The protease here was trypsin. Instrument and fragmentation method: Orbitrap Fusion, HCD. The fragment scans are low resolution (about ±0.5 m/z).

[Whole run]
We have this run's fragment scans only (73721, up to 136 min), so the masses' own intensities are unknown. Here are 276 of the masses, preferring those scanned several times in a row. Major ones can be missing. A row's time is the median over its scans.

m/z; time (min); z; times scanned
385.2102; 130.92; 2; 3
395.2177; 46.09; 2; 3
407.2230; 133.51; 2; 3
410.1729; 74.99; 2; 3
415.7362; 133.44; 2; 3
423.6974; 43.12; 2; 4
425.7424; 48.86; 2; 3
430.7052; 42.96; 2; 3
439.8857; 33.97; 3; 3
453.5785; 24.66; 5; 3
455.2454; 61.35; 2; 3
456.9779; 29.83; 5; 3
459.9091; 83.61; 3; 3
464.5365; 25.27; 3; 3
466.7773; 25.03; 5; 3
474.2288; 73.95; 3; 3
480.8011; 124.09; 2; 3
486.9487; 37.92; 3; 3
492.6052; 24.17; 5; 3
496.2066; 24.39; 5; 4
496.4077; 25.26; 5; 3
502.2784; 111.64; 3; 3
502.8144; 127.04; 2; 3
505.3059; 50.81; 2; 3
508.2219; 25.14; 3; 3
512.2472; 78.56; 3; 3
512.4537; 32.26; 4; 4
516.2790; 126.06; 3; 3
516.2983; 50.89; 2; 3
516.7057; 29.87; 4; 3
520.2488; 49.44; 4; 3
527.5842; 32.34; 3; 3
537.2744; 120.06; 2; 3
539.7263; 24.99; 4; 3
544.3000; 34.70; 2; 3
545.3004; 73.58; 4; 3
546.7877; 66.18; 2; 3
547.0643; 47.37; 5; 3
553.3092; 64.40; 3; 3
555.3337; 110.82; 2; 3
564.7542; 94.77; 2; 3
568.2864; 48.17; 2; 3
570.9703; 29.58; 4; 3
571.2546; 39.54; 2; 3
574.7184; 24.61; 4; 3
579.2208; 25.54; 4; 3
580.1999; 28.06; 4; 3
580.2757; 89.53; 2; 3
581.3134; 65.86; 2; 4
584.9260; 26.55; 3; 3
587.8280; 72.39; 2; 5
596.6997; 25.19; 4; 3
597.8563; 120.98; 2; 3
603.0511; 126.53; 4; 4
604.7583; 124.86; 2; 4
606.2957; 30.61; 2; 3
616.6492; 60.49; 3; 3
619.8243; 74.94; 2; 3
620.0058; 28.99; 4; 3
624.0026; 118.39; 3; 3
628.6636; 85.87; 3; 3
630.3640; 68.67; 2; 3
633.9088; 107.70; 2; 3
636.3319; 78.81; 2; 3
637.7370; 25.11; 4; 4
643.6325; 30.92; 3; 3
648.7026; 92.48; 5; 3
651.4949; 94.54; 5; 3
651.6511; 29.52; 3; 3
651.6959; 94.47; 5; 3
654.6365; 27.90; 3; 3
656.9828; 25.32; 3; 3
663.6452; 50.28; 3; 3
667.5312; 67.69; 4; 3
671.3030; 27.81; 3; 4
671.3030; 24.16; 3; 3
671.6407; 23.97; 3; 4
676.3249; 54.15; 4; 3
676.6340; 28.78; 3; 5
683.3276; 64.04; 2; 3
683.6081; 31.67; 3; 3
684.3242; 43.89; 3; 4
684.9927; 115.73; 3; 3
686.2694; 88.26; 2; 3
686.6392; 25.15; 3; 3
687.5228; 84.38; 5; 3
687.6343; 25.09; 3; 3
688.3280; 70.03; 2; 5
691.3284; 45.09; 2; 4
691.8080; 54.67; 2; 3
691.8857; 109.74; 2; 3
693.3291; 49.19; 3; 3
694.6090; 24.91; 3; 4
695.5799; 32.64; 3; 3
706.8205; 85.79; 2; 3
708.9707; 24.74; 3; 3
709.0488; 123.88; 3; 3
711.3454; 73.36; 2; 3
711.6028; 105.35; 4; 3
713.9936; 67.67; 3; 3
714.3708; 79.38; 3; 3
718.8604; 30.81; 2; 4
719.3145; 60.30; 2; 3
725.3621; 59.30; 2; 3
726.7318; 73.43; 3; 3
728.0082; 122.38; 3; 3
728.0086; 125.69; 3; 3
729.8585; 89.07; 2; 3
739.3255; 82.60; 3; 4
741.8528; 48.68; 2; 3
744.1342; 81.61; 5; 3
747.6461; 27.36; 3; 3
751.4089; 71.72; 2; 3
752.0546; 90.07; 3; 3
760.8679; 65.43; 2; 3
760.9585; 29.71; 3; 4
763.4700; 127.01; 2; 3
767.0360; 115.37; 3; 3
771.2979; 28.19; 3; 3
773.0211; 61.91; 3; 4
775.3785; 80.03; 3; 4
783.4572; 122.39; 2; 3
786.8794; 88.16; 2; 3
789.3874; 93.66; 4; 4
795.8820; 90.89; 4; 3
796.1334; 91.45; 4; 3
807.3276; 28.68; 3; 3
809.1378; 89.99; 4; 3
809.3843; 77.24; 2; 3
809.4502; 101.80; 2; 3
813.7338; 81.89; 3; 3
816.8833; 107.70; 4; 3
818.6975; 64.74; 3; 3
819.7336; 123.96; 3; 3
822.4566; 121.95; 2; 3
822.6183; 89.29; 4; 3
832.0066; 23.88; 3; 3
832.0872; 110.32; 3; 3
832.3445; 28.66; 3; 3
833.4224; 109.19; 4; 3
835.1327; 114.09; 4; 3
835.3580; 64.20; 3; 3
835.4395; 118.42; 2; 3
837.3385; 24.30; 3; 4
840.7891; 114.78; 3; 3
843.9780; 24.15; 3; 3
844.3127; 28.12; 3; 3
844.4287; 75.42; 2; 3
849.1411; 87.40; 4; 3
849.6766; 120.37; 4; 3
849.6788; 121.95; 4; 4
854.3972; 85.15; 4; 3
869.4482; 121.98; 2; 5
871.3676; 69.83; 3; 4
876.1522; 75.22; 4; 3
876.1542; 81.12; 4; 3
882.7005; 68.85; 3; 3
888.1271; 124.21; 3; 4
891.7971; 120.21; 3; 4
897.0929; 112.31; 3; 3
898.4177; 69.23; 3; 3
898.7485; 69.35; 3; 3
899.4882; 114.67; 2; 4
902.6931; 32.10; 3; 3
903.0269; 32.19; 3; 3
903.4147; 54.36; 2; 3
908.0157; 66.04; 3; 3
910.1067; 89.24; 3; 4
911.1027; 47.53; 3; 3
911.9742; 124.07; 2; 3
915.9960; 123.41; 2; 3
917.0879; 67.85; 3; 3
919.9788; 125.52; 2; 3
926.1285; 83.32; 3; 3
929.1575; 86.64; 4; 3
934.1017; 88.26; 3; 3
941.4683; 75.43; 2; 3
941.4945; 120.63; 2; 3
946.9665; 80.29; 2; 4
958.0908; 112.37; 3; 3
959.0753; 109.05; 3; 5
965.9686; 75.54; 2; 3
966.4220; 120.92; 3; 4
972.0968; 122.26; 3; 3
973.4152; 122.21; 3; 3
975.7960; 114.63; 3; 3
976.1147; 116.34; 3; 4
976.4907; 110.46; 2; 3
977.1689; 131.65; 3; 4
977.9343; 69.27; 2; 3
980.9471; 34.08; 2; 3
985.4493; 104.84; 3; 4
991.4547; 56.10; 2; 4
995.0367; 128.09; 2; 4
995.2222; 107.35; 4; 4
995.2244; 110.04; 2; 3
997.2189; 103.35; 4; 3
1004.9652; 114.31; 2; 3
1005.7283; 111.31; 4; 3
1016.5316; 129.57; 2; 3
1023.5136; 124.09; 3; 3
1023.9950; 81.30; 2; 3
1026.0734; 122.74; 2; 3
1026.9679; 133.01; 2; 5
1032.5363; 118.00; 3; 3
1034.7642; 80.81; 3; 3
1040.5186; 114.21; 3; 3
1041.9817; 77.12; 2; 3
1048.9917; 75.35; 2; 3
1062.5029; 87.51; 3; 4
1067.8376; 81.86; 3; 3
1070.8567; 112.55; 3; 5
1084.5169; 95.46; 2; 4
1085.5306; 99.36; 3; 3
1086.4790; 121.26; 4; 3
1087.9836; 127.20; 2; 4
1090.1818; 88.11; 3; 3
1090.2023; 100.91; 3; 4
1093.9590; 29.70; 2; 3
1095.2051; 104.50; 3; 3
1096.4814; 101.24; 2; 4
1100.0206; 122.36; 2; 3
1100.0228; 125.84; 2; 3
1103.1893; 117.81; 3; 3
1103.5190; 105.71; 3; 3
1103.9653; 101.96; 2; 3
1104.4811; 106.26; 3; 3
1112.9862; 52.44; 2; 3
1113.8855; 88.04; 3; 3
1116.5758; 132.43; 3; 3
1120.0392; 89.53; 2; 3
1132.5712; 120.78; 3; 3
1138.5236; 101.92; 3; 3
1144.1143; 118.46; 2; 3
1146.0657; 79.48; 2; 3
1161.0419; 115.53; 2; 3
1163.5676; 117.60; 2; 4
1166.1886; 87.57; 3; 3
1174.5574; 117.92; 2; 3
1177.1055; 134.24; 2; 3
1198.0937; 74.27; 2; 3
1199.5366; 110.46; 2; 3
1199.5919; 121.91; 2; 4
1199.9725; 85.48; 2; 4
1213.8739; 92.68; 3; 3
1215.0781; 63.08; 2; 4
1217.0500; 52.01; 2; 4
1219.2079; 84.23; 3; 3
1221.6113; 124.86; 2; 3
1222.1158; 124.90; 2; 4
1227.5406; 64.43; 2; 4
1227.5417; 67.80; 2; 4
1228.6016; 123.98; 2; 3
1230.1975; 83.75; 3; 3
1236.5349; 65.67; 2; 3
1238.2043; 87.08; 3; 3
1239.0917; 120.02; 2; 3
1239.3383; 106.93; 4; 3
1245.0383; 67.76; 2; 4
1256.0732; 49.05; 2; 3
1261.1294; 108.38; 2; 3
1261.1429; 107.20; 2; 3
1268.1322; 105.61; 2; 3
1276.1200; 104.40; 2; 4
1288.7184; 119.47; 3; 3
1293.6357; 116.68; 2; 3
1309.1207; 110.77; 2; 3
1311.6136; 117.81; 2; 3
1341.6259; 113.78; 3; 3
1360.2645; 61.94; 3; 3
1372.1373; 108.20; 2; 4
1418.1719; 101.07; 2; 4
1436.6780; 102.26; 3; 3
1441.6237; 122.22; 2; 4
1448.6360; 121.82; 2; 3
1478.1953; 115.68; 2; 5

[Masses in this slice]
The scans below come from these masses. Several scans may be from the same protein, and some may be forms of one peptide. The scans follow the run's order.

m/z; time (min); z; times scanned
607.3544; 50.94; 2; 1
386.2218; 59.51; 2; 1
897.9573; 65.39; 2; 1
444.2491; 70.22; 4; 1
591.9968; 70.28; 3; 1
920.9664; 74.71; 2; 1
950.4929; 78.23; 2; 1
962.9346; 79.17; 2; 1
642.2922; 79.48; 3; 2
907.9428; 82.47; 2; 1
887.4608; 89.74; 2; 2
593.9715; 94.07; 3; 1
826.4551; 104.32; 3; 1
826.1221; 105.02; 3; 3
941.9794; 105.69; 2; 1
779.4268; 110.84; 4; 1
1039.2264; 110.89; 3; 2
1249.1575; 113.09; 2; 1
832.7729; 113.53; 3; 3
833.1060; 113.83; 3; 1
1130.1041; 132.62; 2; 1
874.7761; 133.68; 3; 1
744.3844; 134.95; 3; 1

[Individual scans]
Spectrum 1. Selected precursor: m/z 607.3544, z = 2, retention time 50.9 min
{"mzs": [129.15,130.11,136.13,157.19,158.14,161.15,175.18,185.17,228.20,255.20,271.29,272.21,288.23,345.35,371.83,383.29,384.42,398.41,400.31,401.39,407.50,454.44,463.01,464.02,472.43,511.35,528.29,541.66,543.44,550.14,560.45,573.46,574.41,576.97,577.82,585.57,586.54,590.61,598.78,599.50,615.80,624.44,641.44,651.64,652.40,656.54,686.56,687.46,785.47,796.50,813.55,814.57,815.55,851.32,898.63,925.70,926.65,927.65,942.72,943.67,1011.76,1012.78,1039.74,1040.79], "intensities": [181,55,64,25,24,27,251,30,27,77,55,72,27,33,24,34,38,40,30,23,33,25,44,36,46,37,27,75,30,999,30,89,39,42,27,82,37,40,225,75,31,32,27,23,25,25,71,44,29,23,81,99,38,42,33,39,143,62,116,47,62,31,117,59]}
Annotation:
m/z 175.18: y1 +R
m/z 288.23: y2 +I
m/z 401.39: y3 +L
m/z 472.43: y4 +A
m/z 573.46: y5 +T
m/z 686.56: y6 +L
m/z 814.57: y7 +Q
m/z 942.72: y8 +Q
m/z 550.14: y9^2 +R
m/z 272.21: b2 +DR
m/z 400.31: b3 +Q
m/z 528.29: b4 +Q
m/z 641.44: b5 +L
m/z 813.55: b7 +TA
m/z 926.65: b8 +L
m/z 1039.74: b9 +I
m/z 157.19: y1-H2O
m/z 271.29: y2-NH3
m/z 384.42: y3-NH3
m/z 454.44: y4-H2O
m/z 925.70: y8-NH3
m/z 255.20: b2-NH3
m/z 383.29: b3-NH3
m/z 511.35: b4-NH3
m/z 624.44: b5-NH3
m/z 898.63: a8
m/z 598.78: parent-H2O^2
m/z 574.41: y5 isotope
m/z 815.55: y7 isotope
m/z 927.65: b8 isotope
m/z 943.67: y8 isotope
m/z 1040.79: b9 isotope
First choice: DRQQLTALIR (99%)

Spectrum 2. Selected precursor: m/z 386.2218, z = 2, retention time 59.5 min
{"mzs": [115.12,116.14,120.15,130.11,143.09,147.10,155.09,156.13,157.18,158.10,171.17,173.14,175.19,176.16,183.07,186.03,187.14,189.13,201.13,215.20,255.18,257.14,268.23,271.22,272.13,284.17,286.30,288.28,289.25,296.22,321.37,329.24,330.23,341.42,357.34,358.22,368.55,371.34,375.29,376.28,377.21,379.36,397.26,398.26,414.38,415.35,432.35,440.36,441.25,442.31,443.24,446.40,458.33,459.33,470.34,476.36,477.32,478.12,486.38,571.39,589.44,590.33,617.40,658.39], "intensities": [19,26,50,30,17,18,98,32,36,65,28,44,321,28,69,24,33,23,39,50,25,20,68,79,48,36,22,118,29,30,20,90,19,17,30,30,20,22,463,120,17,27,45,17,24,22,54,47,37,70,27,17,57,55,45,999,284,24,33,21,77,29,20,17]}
Annotation:
m/z 175.19: y1 +R
m/z 288.28: y2 +L
m/z 375.29: y3 +S
m/z 476.36: y4 +T
m/z 589.44: y5 +I
m/z 183.07: b2 +(-17.03)-QA
m/z 296.22: b3 +I
m/z 397.26: b4 +T
m/z 157.18: y1-H2O
m/z 271.22: y2-NH3
m/z 458.33: y4-H2O
m/z 571.39: y5-H2O
m/z 379.36: b4-H2O
m/z 155.09: a2
m/z 268.23: a3
m/z 376.28: y3 isotope
m/z 398.26: b4 isotope
m/z 477.32: y4 isotope
m/z 590.33: y5 isotope
First choice: (-17.03)-QAITSLR (99%)

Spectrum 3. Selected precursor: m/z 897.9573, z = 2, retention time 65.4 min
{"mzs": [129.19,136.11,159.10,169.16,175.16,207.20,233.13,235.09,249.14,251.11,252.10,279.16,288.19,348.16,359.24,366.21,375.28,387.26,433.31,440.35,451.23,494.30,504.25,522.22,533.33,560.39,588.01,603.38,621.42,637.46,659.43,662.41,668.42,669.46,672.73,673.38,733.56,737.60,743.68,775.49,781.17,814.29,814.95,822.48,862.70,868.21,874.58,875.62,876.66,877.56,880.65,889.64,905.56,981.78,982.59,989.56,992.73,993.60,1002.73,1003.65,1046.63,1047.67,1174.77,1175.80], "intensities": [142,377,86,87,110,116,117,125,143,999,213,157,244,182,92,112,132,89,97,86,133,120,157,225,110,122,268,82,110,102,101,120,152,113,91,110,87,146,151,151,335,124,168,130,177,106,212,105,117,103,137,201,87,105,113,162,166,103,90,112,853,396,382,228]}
Annotation:
m/z 175.16: y1 +R
m/z 288.19: y2 +I
m/z 533.33: y4 +MN
m/z 662.41: y5 +E
m/z 775.49: y6 +L
m/z 874.58: y7 +V
m/z 989.56: y8 +D
m/z 1046.63: y9 +G
m/z 1174.77: y10 +K
m/z 588.01: y10^2
m/z 637.46: y11^2 +V
m/z 737.60: y13^2 +EA
m/z 781.17: y14^2 +S
m/z 862.70: y15^2 +Y
m/z 235.09: b2 +AY
m/z 451.23: b4 +SE
m/z 522.22: b5 +A
m/z 621.42: b6 +V
m/z 433.31: b4-H2O
m/z 504.25: b5-H2O
m/z 603.38: b6-H2O
m/z 207.20: a2
m/z 494.30: a5
m/z 136.11: Imm-Y
m/z 875.62: y7 isotope
m/z 1047.67: y9 isotope
m/z 1175.80: y10 isotope
First choice: AYSEAVKGDVLEMNIR (99%)

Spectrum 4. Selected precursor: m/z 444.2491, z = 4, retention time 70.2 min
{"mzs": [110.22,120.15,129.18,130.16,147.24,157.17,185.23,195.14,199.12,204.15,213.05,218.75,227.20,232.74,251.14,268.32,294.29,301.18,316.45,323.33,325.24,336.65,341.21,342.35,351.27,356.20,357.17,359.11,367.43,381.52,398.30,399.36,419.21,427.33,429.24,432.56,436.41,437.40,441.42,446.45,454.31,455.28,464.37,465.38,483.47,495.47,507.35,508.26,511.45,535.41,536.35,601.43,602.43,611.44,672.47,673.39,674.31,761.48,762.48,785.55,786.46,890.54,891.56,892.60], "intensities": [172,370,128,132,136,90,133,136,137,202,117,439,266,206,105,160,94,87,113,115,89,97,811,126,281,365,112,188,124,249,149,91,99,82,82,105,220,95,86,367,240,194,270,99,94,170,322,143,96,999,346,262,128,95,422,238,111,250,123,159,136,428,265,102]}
Annotation:
m/z 147.24: y1 +K
m/z 204.15: y2 +G
m/z 341.21: y3 +H
m/z 454.31: y4 +I
m/z 601.43: y5 +F
m/z 672.47: y6 +A
m/z 785.55: y7 +L
m/z 507.35: y9^2 +EV
m/z 294.29: b2 +RH
m/z 351.27: b3 +G
m/z 464.37: b4 +L
m/z 232.74: b4^2
m/z 535.41: b5 +A
m/z 268.32: b5^2
m/z 761.48: b7 +PE
m/z 890.54: b8 +E
m/z 495.47: b9^2 +V
m/z 130.16: y1-NH3
m/z 129.18: a1 or y1-H2O
m/z 323.33: a3 or y3-H2O
m/z 110.22: Imm-H
m/z 120.15: Imm-F
m/z 465.38: b4 isotope
m/z 536.35: b5 isotope
m/z 602.43: y5 isotope
m/z 673.39: y6 isotope
m/z 762.48: b7 isotope
m/z 891.56: b8 isotope
First choice: RHGLAPEEVLAFIHGK (99%)

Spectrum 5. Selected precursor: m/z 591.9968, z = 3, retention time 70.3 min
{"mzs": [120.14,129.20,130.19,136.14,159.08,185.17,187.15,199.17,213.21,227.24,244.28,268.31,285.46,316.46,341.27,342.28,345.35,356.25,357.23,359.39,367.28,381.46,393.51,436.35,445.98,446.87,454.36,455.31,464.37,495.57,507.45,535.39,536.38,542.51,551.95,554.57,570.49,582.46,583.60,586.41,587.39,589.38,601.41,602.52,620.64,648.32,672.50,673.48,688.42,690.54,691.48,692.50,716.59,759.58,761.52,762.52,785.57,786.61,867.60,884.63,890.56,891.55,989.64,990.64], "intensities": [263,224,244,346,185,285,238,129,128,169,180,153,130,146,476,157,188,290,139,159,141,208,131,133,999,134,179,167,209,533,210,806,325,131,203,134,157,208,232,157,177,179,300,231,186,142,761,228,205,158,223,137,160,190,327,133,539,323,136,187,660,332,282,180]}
Same neutral mass as scan 4, at another charge and at about the same time. The peaks in common include scan 4's b7, b8, b9^2, y3, y4, y5, y6 and y7.
Annotation:
m/z 341.27: y3 +HGK
m/z 454.36: y4 +I
m/z 601.41: y5 +F
m/z 672.50: y6 +A
m/z 785.57: y7 +L
m/z 393.51: y7^2
m/z 884.63: y8 +V
m/z 620.64: y11^2 +PEE
m/z 464.37: b4
m/z 535.39: b5 +A
m/z 268.31: b5^2
m/z 761.52: b7 +PE
m/z 381.46: b7^2
m/z 890.56: b8 +E
m/z 445.98: b8^2
m/z 989.64: b9 +V
m/z 495.57: b9^2
m/z 551.95: b10^2 +L
m/z 587.39: b11^2 +A
m/z 130.19: y1-NH3
m/z 187.15: y2-NH3
m/z 867.60: y8-NH3
m/z 129.20: a1 or y1-H2O
m/z 436.35: y4-H2O or a4
m/z 507.45: y9^2 or a5
m/z 586.41: parent-H2O^3
m/z 120.14: Imm-F
m/z 536.38: b5 isotope
m/z 673.48: y6 isotope
m/z 762.52: b7 isotope
m/z 786.61: y7 isotope
m/z 891.55: b8 isotope
m/z 990.64: b9 isotope
First choice: RHGLAPEEVLAFIHGK (99%)

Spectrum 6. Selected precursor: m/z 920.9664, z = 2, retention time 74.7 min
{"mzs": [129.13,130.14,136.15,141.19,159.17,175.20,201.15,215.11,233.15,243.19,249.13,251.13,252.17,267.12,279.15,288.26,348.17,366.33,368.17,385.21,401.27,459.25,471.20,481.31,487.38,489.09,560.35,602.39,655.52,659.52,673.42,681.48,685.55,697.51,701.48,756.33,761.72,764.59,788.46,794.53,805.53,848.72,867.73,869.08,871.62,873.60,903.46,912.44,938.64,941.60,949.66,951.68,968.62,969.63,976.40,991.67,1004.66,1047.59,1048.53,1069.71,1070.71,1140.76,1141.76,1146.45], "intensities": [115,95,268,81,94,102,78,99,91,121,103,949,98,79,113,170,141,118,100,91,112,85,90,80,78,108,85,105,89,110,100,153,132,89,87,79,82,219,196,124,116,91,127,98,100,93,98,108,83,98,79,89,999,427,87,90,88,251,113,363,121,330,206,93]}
Annotation:
m/z 175.20: y1 +R
m/z 288.26: y2 +L
m/z 401.27: y3 +L
m/z 685.55: y6 +GQV
m/z 871.62: y8 +GE
m/z 968.62: y9 +P
m/z 1069.71: y10 +T
m/z 1140.76: y11 +A
m/z 243.19: b2 +LE
m/z 487.38: b4 +ED
m/z 602.39: b5 +D
m/z 701.48: b6 +V
m/z 873.60: b8 +AT
m/z 215.11: a2
m/z 459.25: a4
m/z 673.42: a6
m/z 969.63: y9 isotope
m/z 1070.71: y10 isotope
m/z 1141.76: y11 isotope
First choice: LEEDDVATPGEGQVLLR (99%)

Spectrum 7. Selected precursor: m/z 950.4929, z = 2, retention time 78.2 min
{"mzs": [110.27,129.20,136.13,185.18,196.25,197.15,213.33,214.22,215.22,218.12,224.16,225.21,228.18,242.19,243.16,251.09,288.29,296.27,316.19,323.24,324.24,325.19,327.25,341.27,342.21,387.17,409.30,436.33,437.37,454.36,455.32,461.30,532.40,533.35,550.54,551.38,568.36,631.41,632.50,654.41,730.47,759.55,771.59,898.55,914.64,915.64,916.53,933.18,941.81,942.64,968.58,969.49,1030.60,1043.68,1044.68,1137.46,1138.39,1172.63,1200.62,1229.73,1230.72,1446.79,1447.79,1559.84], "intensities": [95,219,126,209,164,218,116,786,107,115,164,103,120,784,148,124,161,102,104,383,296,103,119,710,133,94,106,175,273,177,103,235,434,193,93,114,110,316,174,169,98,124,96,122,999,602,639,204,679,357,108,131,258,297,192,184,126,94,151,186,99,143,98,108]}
Annotation:
m/z 461.30: y4
m/z 532.40: y5 +A
m/z 631.41: y6 +V
m/z 730.47: y7 +V
m/z 914.64: y9 +PS
m/z 1043.68: y10 +E
m/z 1172.63: y11 +E
m/z 1229.73: y12 +G
m/z 1446.79: y14 +NC
m/z 1559.84: y15 +L
m/z 242.19: b2 +QI
m/z 341.27: b3 +V
m/z 454.36: b4 +L
m/z 568.36: b5 +N
m/z 129.20: y1-H2O
m/z 228.18: y2-H2O
m/z 771.59: y15-H2O^2
m/z 224.16: b2-H2O
m/z 323.24: b3-H2O
m/z 436.33: b4-H2O
m/z 437.37: b4-NH3
m/z 551.38: b5-NH3
m/z 654.41: b6-NH3
m/z 968.58: b9-H2O
m/z 969.49: b9-NH3
m/z 214.22: a2
m/z 941.81: parent-H2O^2
m/z 533.35: y5 isotope
m/z 632.50: y6 isotope
m/z 915.64: y9 isotope
m/z 1044.68: y10 isotope
m/z 1230.72: y12 isotope
m/z 1447.79: y14 isotope
First choice: QIVLNCGEEPSVVANTVK (90%)

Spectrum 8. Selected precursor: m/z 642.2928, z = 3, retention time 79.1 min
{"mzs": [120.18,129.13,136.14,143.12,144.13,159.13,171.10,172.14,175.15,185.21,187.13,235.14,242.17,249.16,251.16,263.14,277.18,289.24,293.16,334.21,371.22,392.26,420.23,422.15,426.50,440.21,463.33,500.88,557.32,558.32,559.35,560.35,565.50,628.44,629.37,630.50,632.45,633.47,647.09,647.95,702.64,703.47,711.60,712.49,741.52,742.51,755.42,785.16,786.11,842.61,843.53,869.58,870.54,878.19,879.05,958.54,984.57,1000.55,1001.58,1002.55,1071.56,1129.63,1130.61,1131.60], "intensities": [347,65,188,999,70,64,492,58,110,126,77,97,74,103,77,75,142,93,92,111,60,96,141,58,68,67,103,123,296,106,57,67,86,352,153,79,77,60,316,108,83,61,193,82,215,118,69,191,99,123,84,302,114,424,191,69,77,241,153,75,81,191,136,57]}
Annotation:
m/z 175.15: y1 +R
m/z 289.24: y2 +N
m/z 420.23: y3 +M
m/z 557.32: y4 +H
m/z 628.44: y5 +A
m/z 741.52: y6 +L
m/z 869.58: y7 +Q
m/z 1000.55: y8 +M
m/z 500.88: y8^2
m/z 1129.63: y9 +E
m/z 565.50: y9^2
m/z 647.09: y10^2 +Y
m/z 711.60: y11^2 +E
m/z 785.16: y12^2 +F
m/z 842.61: y13^2 +D
m/z 878.19: y14^2 +A
m/z 171.10: b2 +AV
m/z 242.17: b3 +A
m/z 463.33: b8^2
m/z 143.12: a2
m/z 120.18: Imm-F
m/z 136.14: Imm-Y
m/z 558.32: y4 isotope
m/z 629.37: y5 isotope
m/z 742.51: y6 isotope
m/z 870.54: y7 isotope
m/z 1001.58: y8 isotope
m/z 1130.61: y9 isotope
First choice: AVADFEYEMQLAHMNR (99%)

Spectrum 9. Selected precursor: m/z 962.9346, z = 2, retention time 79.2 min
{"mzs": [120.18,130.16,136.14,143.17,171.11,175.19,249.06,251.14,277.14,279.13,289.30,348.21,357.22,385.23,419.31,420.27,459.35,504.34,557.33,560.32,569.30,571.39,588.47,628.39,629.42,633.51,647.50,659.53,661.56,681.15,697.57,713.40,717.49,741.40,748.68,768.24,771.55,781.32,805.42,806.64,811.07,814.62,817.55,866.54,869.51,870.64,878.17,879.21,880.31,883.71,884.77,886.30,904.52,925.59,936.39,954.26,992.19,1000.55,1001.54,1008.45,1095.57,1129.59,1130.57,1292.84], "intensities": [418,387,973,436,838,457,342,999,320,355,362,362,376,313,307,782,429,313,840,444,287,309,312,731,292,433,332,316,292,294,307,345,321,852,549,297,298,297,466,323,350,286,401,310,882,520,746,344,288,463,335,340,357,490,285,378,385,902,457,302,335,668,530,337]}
Same neutral mass as scan 8, at another charge and at about the same time. Recurring here: scan 8's y3, y4, y5, y6, y7, y8, y9 and y14^2.
Annotation:
m/z 175.19: y1 +R
m/z 289.30: y2 +N
m/z 420.27: y3 +M
m/z 557.33: y4 +H
m/z 628.39: y5 +A
m/z 741.40: y6 +L
m/z 869.51: y7 +Q
m/z 1000.55: y8 +M
m/z 1129.59: y9 +E
m/z 1292.84: y10 +Y
m/z 878.17: y14^2
m/z 171.11: b2 +AV
m/z 357.22: b4 +AD
m/z 504.34: b5 +F
m/z 925.59: b8 +EYE
m/z 143.17: a2
m/z 954.26: parent-H2O^2
m/z 120.18: Imm-F
m/z 136.14: Imm-Y
m/z 629.42: y5 isotope
m/z 870.64: y7 isotope
m/z 1001.54: y8 isotope
m/z 1130.57: y9 isotope
First choice: AVADFEYEMQLAHMNR (99%)

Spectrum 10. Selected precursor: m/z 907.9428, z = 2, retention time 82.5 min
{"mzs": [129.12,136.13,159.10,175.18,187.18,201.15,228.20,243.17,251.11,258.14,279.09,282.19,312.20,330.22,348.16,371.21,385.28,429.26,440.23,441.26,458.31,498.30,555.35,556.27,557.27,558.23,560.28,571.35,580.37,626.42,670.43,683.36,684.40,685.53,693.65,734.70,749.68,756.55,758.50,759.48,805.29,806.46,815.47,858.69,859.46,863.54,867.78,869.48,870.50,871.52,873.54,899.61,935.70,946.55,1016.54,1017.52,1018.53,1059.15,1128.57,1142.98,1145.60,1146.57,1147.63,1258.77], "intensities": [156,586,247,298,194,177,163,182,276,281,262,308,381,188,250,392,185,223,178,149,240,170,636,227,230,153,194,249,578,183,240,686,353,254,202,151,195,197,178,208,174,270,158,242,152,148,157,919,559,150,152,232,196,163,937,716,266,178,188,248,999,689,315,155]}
Annotation:
m/z 175.18: y1 +R
m/z 312.20: y2 +H
m/z 441.26: y3 +E
m/z 498.30: y4 +G
m/z 555.35: y5 +G
m/z 683.36: y6 +Q
m/z 869.48: y7 +W
m/z 1016.54: y8 +F
m/z 1145.60: y9 +E
m/z 1258.77: y10 +I
m/z 758.50: y12^2 +EQ
m/z 858.69: y14^2 +SL
m/z 187.18: b2 +VS
m/z 429.26: b4 +LE
m/z 557.27: b5 +Q
m/z 670.43: b6 +I
m/z 946.55: b8 +EF
m/z 1128.57: y9-NH3
m/z 282.19: b3-H2O
m/z 556.27: y5 isotope
m/z 684.40: y6 isotope
m/z 870.50: y7 isotope
m/z 1017.52: y8 isotope
m/z 1146.57: y9 isotope
First choice: VSLEQIEFWQGGEHR (99%)

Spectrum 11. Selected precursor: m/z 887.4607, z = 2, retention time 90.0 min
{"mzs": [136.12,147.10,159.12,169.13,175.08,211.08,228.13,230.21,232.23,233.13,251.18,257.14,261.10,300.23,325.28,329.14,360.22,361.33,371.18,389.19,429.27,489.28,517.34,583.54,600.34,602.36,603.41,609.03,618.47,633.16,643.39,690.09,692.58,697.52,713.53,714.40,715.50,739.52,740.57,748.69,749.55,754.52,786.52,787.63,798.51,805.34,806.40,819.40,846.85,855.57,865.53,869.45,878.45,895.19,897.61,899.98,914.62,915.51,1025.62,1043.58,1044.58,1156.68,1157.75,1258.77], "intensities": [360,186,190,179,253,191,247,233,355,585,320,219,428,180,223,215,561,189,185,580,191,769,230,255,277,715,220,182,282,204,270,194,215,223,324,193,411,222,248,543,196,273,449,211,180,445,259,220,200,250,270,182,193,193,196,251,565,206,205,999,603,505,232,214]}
Annotation:
m/z 175.08: y1 +R
m/z 232.23: y2 +G
m/z 360.22: y3 +Q
m/z 489.28: y4 +E
m/z 602.36: y5 +L
m/z 715.50: y6 +L
m/z 786.52: y7 +A
m/z 914.62: y8 +Q
m/z 1043.58: y9 +E
m/z 1156.68: y10 +I
m/z 261.10: b2 +M(+15.99)L
m/z 389.19: b3 +Q
m/z 517.34: b4 +Q
m/z 618.47: b5 +T
m/z 697.52: y6-H2O
m/z 1025.62: y9-H2O
m/z 371.18: b3-H2O
m/z 600.34: b5-H2O
m/z 233.13: a2
m/z 878.45: parent-H2O^2
m/z 361.33: y3 isotope
m/z 603.41: y5 isotope
m/z 787.63: y7 isotope
m/z 915.51: y8 isotope
m/z 1044.58: y9 isotope
m/z 1157.75: y10 isotope
First choice: M(+15.99)LQQTIEQALLEQGR (99%)

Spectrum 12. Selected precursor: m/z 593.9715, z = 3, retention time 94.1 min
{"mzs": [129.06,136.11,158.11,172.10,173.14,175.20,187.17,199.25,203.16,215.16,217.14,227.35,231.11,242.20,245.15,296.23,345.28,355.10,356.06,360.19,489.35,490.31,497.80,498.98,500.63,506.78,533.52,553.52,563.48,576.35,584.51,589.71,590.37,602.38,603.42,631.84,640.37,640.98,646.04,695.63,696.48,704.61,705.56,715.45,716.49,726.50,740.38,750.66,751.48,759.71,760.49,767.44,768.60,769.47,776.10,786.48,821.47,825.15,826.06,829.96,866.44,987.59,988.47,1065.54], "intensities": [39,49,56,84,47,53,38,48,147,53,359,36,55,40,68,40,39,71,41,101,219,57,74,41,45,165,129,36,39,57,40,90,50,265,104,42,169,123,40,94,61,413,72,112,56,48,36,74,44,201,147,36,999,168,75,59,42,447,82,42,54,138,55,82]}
Against scan 11, this peptide measures about 5.99 Da heavier. Recurring here: scan 11's y1, y3, y4 and y7.
Annotation:
m/z 175.20: y1 +R
m/z 360.19: y3 +QG
m/z 489.35: y4 +E
m/z 786.48: y7 +ALL
m/z 640.37: y11^2
m/z 704.61: y12^2 +Q
m/z 768.60: y13^2 +Q
m/z 825.15: y14^2 +L
m/z 245.15: b2 +ML
m/z 866.44: b7
m/z 497.80: b8^2 +Q
m/z 158.11: y1-NH3
m/z 215.16: y2-NH3
m/z 695.63: y12-H2O^2
m/z 217.14: a2
m/z 345.28: a3
m/z 533.52: y9^2 or b9^2
m/z 589.71: y10^2 or b10^2
m/z 602.38: y5 or b5
m/z 715.45: y6 or b6
m/z 1065.54: y9 or b9
m/z 490.31: y4 isotope
First choice: MLQQTIEQALLEQGR with a sodium ion in place of a proton (+21.982 Da) (unlocalised) (90%)

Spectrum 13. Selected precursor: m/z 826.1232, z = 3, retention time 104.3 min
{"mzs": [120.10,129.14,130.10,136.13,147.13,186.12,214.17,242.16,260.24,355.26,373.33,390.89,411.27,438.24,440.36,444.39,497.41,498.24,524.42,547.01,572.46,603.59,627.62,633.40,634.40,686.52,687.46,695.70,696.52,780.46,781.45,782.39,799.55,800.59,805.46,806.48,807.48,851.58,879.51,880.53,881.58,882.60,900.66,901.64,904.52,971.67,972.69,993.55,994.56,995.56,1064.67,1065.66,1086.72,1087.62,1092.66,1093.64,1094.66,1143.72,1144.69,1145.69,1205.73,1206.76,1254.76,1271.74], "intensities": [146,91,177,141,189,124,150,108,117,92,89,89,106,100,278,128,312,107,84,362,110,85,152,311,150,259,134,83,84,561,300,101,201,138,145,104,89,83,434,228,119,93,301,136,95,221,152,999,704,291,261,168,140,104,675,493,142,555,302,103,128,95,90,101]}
Annotation:
m/z 147.13: y1 +K
m/z 260.24: y2 +I
m/z 373.33: y3 +L
m/z 444.39: y4 +A
m/z 572.46: y5 +Q
m/z 686.52: y6 +N
m/z 799.55: y7 +L
m/z 900.66: y8 +T
m/z 971.67: y9 +A
m/z 1086.72: y10 +D
m/z 1143.72: y11 +G
m/z 1271.74: y12 +Q
m/z 355.26: b3 +RVV
m/z 633.40: b5 +YD
m/z 780.46: b6 +F
m/z 390.89: b6^2
m/z 879.51: b7 +V
m/z 440.36: b7^2
m/z 993.55: b8 +N
m/z 497.41: b8^2
m/z 1092.66: b9 +V
m/z 547.01: b9^2
m/z 1205.73: b10 +I
m/z 603.59: b10^2
m/z 1254.76: y12-NH3
m/z 851.58: a7
m/z 1064.67: a9
m/z 129.14: a1 or y1-H2O
m/z 120.10: Imm-F
m/z 136.13: Imm-Y
m/z 634.40: b5 isotope
m/z 687.46: y6 isotope
m/z 781.45: b6 isotope
m/z 880.53: b7 isotope
m/z 901.64: y8 isotope
m/z 972.69: y9 isotope
m/z 994.56: b8 isotope
m/z 1087.62: y10 isotope
m/z 1093.64: b9 isotope
m/z 1144.69: y11 isotope
m/z 1206.76: b10 isotope
First choice: RVVYDFVNVIQGDATLNQALIK (99%)

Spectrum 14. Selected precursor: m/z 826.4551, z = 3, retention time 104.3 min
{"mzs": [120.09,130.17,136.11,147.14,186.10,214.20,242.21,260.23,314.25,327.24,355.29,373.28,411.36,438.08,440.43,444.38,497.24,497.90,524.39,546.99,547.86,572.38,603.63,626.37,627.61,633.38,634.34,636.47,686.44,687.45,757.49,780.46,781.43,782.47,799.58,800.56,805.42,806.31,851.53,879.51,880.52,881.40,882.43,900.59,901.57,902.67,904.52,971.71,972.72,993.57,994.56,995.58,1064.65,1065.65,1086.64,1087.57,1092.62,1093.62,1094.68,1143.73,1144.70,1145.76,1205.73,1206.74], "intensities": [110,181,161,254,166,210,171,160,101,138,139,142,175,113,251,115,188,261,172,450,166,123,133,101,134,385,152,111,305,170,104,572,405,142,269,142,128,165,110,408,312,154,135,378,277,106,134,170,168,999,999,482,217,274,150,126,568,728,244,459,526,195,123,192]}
Annotation:
m/z 147.14: y1 +K
m/z 260.23: y2 +I
m/z 373.28: y3 +L
m/z 444.38: y4 +A
m/z 572.38: y5 +Q
m/z 686.44: y6 +N
m/z 799.58: y7 +L
m/z 900.59: y8 +T
m/z 971.71: y9 +A
m/z 1086.64: y10 +D
m/z 1143.73: y11 +G
m/z 636.47: y12^2 +Q
m/z 355.29: b3 +RVV
m/z 633.38: b5 +YD
m/z 780.46: b6 +F
m/z 879.51: b7 +V
m/z 440.43: b7^2
m/z 993.57: b8 +N
m/z 497.24: b8^2
m/z 1092.62: b9 +V
m/z 546.99: b9^2
m/z 1205.73: b10 +I
m/z 603.63: b10^2
m/z 130.17: y1-NH3
m/z 242.21: y2-H2O
m/z 327.24: a3
m/z 851.53: a7
m/z 1064.65: a9
m/z 120.09: Imm-F
m/z 136.11: Imm-Y
m/z 634.34: b5 isotope
m/z 687.45: y6 isotope
m/z 800.56: y7 isotope
m/z 901.57: y8 isotope
m/z 1087.57: y10 isotope
First choice: RVVYDFVNVIQGDATLNQALIK picked at isotope +1 (80%)

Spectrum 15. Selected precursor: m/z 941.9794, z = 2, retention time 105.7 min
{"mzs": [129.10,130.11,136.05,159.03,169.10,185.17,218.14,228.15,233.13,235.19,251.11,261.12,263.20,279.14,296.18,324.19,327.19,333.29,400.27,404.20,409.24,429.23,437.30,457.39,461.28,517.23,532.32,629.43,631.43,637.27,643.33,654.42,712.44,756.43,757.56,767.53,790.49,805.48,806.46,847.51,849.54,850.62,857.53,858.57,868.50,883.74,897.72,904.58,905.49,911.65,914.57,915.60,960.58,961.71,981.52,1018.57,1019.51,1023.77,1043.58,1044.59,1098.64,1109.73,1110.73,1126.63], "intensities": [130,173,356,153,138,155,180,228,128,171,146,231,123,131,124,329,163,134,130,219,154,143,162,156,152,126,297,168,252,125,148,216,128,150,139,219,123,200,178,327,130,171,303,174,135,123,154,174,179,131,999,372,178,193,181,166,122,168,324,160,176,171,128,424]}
Relative to scan 7, the neutral mass is about 17.03 Da lighter. Recurring here: that scan's y4, y5, y6, y9 and y10. Shifted by that mass: that scan's b3 to 324.19, b4 to 437.30.
Annotation:
m/z 461.28: y4
m/z 532.32: y5 +A
m/z 631.43: y6 +V
m/z 914.57: y9 +PSV
m/z 1043.58: y10 +E
m/z 324.19: b3 +[-17.0265]-QIV
m/z 437.30: b4 +L
m/z 654.42: b6 +NC
m/z 129.10: y1-H2O
m/z 130.11: y1-NH3
m/z 228.15: y2-H2O
m/z 712.44: y7-H2O
m/z 637.27: b6-NH3
m/z 296.18: a3
m/z 409.24: a4
m/z 915.60: y9 isotope
m/z 1044.59: y10 isotope
First choice: [-17.0265]-QIVLNCGEEPSVVANTVK (90%)

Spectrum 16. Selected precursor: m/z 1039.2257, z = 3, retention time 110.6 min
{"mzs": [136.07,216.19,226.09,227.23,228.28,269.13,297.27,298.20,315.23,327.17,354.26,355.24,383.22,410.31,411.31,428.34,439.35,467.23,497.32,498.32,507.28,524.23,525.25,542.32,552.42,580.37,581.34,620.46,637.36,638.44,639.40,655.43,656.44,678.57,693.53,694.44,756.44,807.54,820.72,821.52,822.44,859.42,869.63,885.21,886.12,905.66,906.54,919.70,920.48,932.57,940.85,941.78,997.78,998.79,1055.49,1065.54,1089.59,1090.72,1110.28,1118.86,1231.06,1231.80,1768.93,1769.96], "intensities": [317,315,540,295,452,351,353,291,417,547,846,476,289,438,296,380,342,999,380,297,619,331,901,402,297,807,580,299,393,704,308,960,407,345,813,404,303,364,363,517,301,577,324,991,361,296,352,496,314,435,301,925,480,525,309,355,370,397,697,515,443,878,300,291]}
Annotation:
m/z 821.52: y7
m/z 1090.72: y10 +GIV
m/z 1768.93: y16
m/z 885.21: y16^2
m/z 941.78: y17^2 +L
m/z 1118.86: y20^2 +QLI
m/z 1231.06: y22^2 +PQ
m/z 216.19: b3 +GGT
m/z 315.23: b4 +V
m/z 428.34: b5 +L
m/z 542.32: b6 +N
m/z 655.43: b7 +I
m/z 297.27: y5^2 or b4-H2O
m/z 656.44: b7 isotope
m/z 822.44: y7 isotope
m/z 1769.96: y16 isotope
First choice: GGTVLNIPQQLILPDTVHEGIVIN(+0.98)SAEMR (85%)

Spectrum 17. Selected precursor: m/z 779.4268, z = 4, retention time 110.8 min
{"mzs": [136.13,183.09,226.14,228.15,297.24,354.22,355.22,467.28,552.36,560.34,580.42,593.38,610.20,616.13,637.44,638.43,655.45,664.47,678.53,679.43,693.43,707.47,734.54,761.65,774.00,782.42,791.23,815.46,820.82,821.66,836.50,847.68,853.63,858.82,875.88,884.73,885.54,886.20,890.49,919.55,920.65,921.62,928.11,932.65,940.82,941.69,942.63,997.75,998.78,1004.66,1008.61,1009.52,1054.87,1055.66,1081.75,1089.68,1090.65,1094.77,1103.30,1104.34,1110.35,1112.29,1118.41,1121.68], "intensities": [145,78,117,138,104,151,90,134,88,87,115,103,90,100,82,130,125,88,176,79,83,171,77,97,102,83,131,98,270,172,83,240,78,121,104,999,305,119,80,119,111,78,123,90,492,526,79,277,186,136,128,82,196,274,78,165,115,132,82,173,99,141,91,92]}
Relative to scan 16, this peptide measures about 0.98 Da lighter. The peaks in common include scan 16's b7, y16^2 and y20^2.
Annotation:
m/z 593.38: y5
m/z 707.47: y6 +N
m/z 919.55: y8 +VI
m/z 1089.68: y10 +GI
m/z 610.20: y11^2 +E
m/z 678.53: y12^2 +H
m/z 884.73: y16^2
m/z 997.75: y18^2 +IL
m/z 1118.41: y20^2 +QL
m/z 858.82: y23^3 +IPQ
m/z 655.45: b7
m/z 1008.61: b10 +PQQ
m/z 1121.68: b11 +L
m/z 637.44: b7-H2O
m/z 638.43: b7-NH3
m/z 734.54: b8-H2O
m/z 1004.66: b19-H2O^2
m/z 297.24: b4-H2O or y5^2
m/z 1009.52: b10 isotope
m/z 1090.65: y10 isotope
First choice: GGTVLNIPQQLILPDTVHEGIVINSAEMR (90%)

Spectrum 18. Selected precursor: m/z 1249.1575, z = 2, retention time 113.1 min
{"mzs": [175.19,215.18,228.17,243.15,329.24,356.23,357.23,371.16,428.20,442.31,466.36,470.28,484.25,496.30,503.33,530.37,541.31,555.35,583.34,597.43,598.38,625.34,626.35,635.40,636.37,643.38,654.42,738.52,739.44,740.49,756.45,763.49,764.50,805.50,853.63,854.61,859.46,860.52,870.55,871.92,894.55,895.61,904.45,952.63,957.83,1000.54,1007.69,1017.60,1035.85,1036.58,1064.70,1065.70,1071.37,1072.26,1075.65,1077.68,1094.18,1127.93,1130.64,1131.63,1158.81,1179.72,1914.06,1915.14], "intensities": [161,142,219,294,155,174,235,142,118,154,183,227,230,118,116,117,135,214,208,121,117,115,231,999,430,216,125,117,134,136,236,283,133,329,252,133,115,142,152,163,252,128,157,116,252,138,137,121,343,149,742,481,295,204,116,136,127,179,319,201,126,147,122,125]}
Annotation:
m/z 175.19: y1 +R
m/z 635.40: y5
m/z 763.49: y6 +K
m/z 894.55: y7 +M
m/z 1064.70: y9 +GL
m/z 1179.72: y10 +D
m/z 871.92: y15^2
m/z 1035.85: y19^2
m/z 243.15: b2 +EL
m/z 356.23: b3 +L
m/z 484.25: b5 +AG
m/z 583.34: b6 +V
m/z 654.42: b7 +A
m/z 870.55: b9 +TN(+0.98)
m/z 357.23: y3-H2O
m/z 805.50: y14-H2O^2
m/z 466.36: b5-H2O
m/z 215.18: a2
m/z 555.35: a6
m/z 626.35: a7
m/z 1007.69: y8 or y18^2
m/z 636.37: y5 isotope
m/z 764.50: y6 isotope
m/z 895.61: y7 isotope
m/z 1065.70: y9 isotope
First choice: ELLAGVATN(+0.98)TAYLDGLMKPYLSR (45%); else ELLAGVATNTAYLDGLMKPYLSR picked at isotope +1 (30%)

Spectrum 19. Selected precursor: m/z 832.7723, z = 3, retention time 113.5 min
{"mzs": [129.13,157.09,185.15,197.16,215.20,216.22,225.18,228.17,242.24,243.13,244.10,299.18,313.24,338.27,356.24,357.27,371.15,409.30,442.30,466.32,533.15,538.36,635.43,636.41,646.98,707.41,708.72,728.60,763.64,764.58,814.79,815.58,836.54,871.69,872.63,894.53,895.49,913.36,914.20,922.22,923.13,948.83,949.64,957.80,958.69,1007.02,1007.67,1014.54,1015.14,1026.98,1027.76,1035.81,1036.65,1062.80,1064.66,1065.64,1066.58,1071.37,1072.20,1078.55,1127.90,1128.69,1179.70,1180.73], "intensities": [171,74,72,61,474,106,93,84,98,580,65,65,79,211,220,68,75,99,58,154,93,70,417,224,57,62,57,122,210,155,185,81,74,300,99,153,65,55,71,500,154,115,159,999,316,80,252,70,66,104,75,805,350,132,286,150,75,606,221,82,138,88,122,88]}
Annotation:
m/z 538.36: y4
m/z 635.43: y5 +P
m/z 763.64: y6 +K
m/z 894.53: y7 +M
m/z 1007.67: y8 +L
m/z 1064.66: y9 +G
m/z 533.15: y9^2
m/z 1179.70: y10 +D
m/z 646.98: y11^2 +L
m/z 728.60: y12^2 +Y
m/z 814.79: y14^2 +TA
m/z 871.69: y15^2 +N
m/z 922.22: y16^2 +T
m/z 957.80: y17^2 +A
m/z 1007.02: y18^2 +V
m/z 1035.81: y19^2 +G
m/z 1071.37: y20^2 +A
m/z 1127.90: y21^2 +L
m/z 243.13: b2 +EL
m/z 356.24: b3 +L
m/z 157.09: y1-H2O
m/z 225.18: b2-H2O
m/z 338.27: b3-H2O
m/z 409.30: b4-H2O
m/z 466.32: b5-H2O
m/z 215.20: a2
m/z 895.49: y7 isotope
m/z 1065.64: y9 isotope
m/z 1180.73: y10 isotope
First choice: ELLAGVATNTAYLDGLMKPYLSR (99%)

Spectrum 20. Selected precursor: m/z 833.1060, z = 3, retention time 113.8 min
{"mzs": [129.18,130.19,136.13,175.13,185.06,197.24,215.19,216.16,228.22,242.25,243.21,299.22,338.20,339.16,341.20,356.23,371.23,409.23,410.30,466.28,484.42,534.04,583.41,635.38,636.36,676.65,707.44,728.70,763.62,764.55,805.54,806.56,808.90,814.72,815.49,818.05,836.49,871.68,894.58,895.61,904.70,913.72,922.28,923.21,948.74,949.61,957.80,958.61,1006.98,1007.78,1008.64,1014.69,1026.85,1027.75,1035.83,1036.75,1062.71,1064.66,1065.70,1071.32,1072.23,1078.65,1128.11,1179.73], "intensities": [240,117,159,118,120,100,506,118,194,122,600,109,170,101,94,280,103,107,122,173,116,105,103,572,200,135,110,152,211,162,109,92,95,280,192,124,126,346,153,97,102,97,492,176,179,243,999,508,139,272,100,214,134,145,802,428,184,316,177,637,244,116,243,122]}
Compared with scan 19, this peptide measures about 1.00 Da heavier. The peaks in common include scan 19's y12^2, y14^2, y15^2, y16^2, y17^2, y19^2, y20^2 and y21^2.
Annotation:
m/z 175.13: y1 +R
m/z 635.38: y5
m/z 763.62: y6 +K
m/z 894.58: y7 +M
m/z 1064.66: y9 +GL
m/z 1179.73: y10 +D
m/z 728.70: y12^2 +YL
m/z 814.72: y14^2 +TA
m/z 871.68: y15^2 +N(+0.98)
m/z 922.28: y16^2 +T
m/z 957.80: y17^2 +A
m/z 1007.78: y18^2 +V
m/z 1035.83: y19^2 +G
m/z 1071.32: y20^2 +A
m/z 1128.11: y21^2 +L
m/z 243.21: b2 +EL
m/z 356.23: b3 +L
m/z 484.42: b5 +AG
m/z 583.41: b6 +V
m/z 466.28: b5-H2O
m/z 215.19: a2
m/z 136.13: Imm-Y
m/z 636.36: y5 isotope
m/z 895.61: y7 isotope
m/z 1065.70: y9 isotope
First choice: ELLAGVATN(+0.98)TAYLDGLMKPYLSR (60%); else ELLAGVATNTAYLDGLMKPYLSR picked at isotope +1 (5%)

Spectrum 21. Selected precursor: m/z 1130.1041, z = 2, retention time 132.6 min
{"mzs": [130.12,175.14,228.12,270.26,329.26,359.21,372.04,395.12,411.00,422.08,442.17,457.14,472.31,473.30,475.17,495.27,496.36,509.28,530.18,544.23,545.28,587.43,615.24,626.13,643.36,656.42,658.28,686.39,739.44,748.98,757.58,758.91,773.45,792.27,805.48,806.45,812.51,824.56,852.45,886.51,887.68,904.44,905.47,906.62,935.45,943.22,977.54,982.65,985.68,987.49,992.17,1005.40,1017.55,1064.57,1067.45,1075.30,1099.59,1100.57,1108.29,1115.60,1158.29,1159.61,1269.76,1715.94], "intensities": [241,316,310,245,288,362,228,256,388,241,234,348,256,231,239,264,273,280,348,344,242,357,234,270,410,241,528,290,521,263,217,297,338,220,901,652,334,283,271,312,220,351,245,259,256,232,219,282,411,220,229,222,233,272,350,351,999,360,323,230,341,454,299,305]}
Annotation:
m/z 175.14: y1 +R
m/z 472.31: y4 +IIA
m/z 587.43: y5 +D
m/z 658.28: y6 +A
m/z 773.45: y7 +D
m/z 886.51: y8 +I
m/z 985.68: y9 +V
m/z 1099.59: y10 +N
m/z 1269.76: y12 +GI
m/z 1715.94: y16
m/z 544.23: b6
m/z 228.12: y2-H2O
m/z 977.54: y19-H2O^2
m/z 270.26: b3-H2O
m/z 359.21: y3 or b4
m/z 887.68: y8 isotope
m/z 1100.57: y10 isotope
First choice: STVANAFADLGINVIDADIIAR (99%)

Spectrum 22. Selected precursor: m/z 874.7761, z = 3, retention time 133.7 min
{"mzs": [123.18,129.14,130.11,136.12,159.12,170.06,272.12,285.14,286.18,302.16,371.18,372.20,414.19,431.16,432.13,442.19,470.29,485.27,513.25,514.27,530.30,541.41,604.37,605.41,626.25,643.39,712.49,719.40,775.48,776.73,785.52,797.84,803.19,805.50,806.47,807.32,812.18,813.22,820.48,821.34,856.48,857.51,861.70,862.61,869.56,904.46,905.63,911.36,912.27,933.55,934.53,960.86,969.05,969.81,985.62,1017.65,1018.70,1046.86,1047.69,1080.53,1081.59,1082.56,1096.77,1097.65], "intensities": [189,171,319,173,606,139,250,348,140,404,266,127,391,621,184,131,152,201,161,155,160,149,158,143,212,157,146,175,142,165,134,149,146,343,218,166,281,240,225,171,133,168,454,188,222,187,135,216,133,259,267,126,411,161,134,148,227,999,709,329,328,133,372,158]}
Annotation:
m/z 604.37: y5
m/z 719.40: y6 +D
m/z 820.48: y7 +T
m/z 933.55: y8 +L
m/z 1080.53: y9 +F
m/z 776.73: y14^2
m/z 812.18: y15^2 +A
m/z 861.70: y16^2 +V
m/z 911.36: y17^2 +V
m/z 1046.86: y20^2 +GVD
m/z 302.16: b2 +WD
m/z 431.16: b3 +E
m/z 530.30: b4 +V
m/z 129.14: y1-H2O
m/z 130.11: y1-NH3
m/z 159.12: Imm-W
m/z 432.13: b3 isotope
First choice: WDEVGVDVVAEATGLFLTDETARK picked at isotope +1 (25%)

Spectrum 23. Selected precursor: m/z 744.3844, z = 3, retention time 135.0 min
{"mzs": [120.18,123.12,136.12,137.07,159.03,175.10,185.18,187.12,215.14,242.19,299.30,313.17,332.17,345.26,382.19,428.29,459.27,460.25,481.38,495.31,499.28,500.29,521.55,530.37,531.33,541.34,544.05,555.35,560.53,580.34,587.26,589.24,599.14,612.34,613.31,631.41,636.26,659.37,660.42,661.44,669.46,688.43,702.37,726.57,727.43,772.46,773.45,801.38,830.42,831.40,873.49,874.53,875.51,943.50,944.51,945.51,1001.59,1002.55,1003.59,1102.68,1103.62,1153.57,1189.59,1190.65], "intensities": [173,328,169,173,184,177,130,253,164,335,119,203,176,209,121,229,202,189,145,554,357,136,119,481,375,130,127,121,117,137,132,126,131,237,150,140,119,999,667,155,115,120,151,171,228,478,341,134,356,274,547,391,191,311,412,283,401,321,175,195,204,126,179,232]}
Annotation:
m/z 175.10: y1 +R
m/z 345.26: y3 +GL
m/z 459.27: y4 +N
m/z 530.37: y5 +A
m/z 659.37: y6 +E
m/z 772.46: y7 +L
m/z 873.49: y8 +T
m/z 944.51: y9 +A
m/z 1001.59: y10 +G
m/z 1102.68: y11 +T
m/z 1189.59: y12 +S
m/z 242.19: b3 +AGL
m/z 313.17: b4 +A
m/z 428.29: b5 +D
m/z 499.28: b6 +A
m/z 612.34: b7 +I
m/z 830.42: b9 +CD
m/z 943.50: b10 +L
m/z 500.29: b6 isotope
m/z 874.53: y8 isotope
m/z 945.51: y9 isotope
m/z 1002.55: y10 isotope
First choice: AGLADAICDLVSTGATLEANGLR (90%)

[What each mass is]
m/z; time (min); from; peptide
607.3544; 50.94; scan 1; DRQQLTALIR
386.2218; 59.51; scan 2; (-17.03)-QAITSLR
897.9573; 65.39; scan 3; AYSEAVKGDVLEMNIR
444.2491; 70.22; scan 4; RHGLAPEEVLAFIHGK
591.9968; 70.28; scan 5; RHGLAPEEVLAFIHGK
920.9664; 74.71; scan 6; LEEDDVATPGEGQVLLR
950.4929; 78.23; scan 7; QIVLNCGEEPSVVANTVK
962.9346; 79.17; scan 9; AVADFEYEMQLAHMNR
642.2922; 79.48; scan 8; AVADFEYEMQLAHMNR
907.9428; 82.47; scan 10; VSLEQIEFWQGGEHR
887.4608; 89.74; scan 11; M(+15.99)LQQTIEQALLEQGR
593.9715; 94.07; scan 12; MLQQTIEQALLEQGR + a sodium ion in place of a proton (+21.982 Da) (site open)
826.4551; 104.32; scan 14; RVVYDFVNVIQGDATLNQALIK picked at isotope +1 (uncertain)
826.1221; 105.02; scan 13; RVVYDFVNVIQGDATLNQALIK
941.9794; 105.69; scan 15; [-17.0265]-QIVLNCGEEPSVVANTVK
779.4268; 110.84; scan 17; GGTVLNIPQQLILPDTVHEGIVINSAEMR
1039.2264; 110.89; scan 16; GGTVLNIPQQLILPDTVHEGIVIN(+0.98)SAEMR
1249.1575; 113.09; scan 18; ELLAGVATN(+0.98)TAYLDGLMKPYLSR (only a guess)
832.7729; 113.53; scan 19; ELLAGVATNTAYLDGLMKPYLSR
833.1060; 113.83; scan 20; ELLAGVATN(+0.98)TAYLDGLMKPYLSR (uncertain)
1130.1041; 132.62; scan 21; STVANAFADLGINVIDADIIAR
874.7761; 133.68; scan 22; WDEVGVDVVAEATGLFLTDETARK picked at isotope +1 (only a guess)
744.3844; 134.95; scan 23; AGLADAICDLVSTGATLEANGLR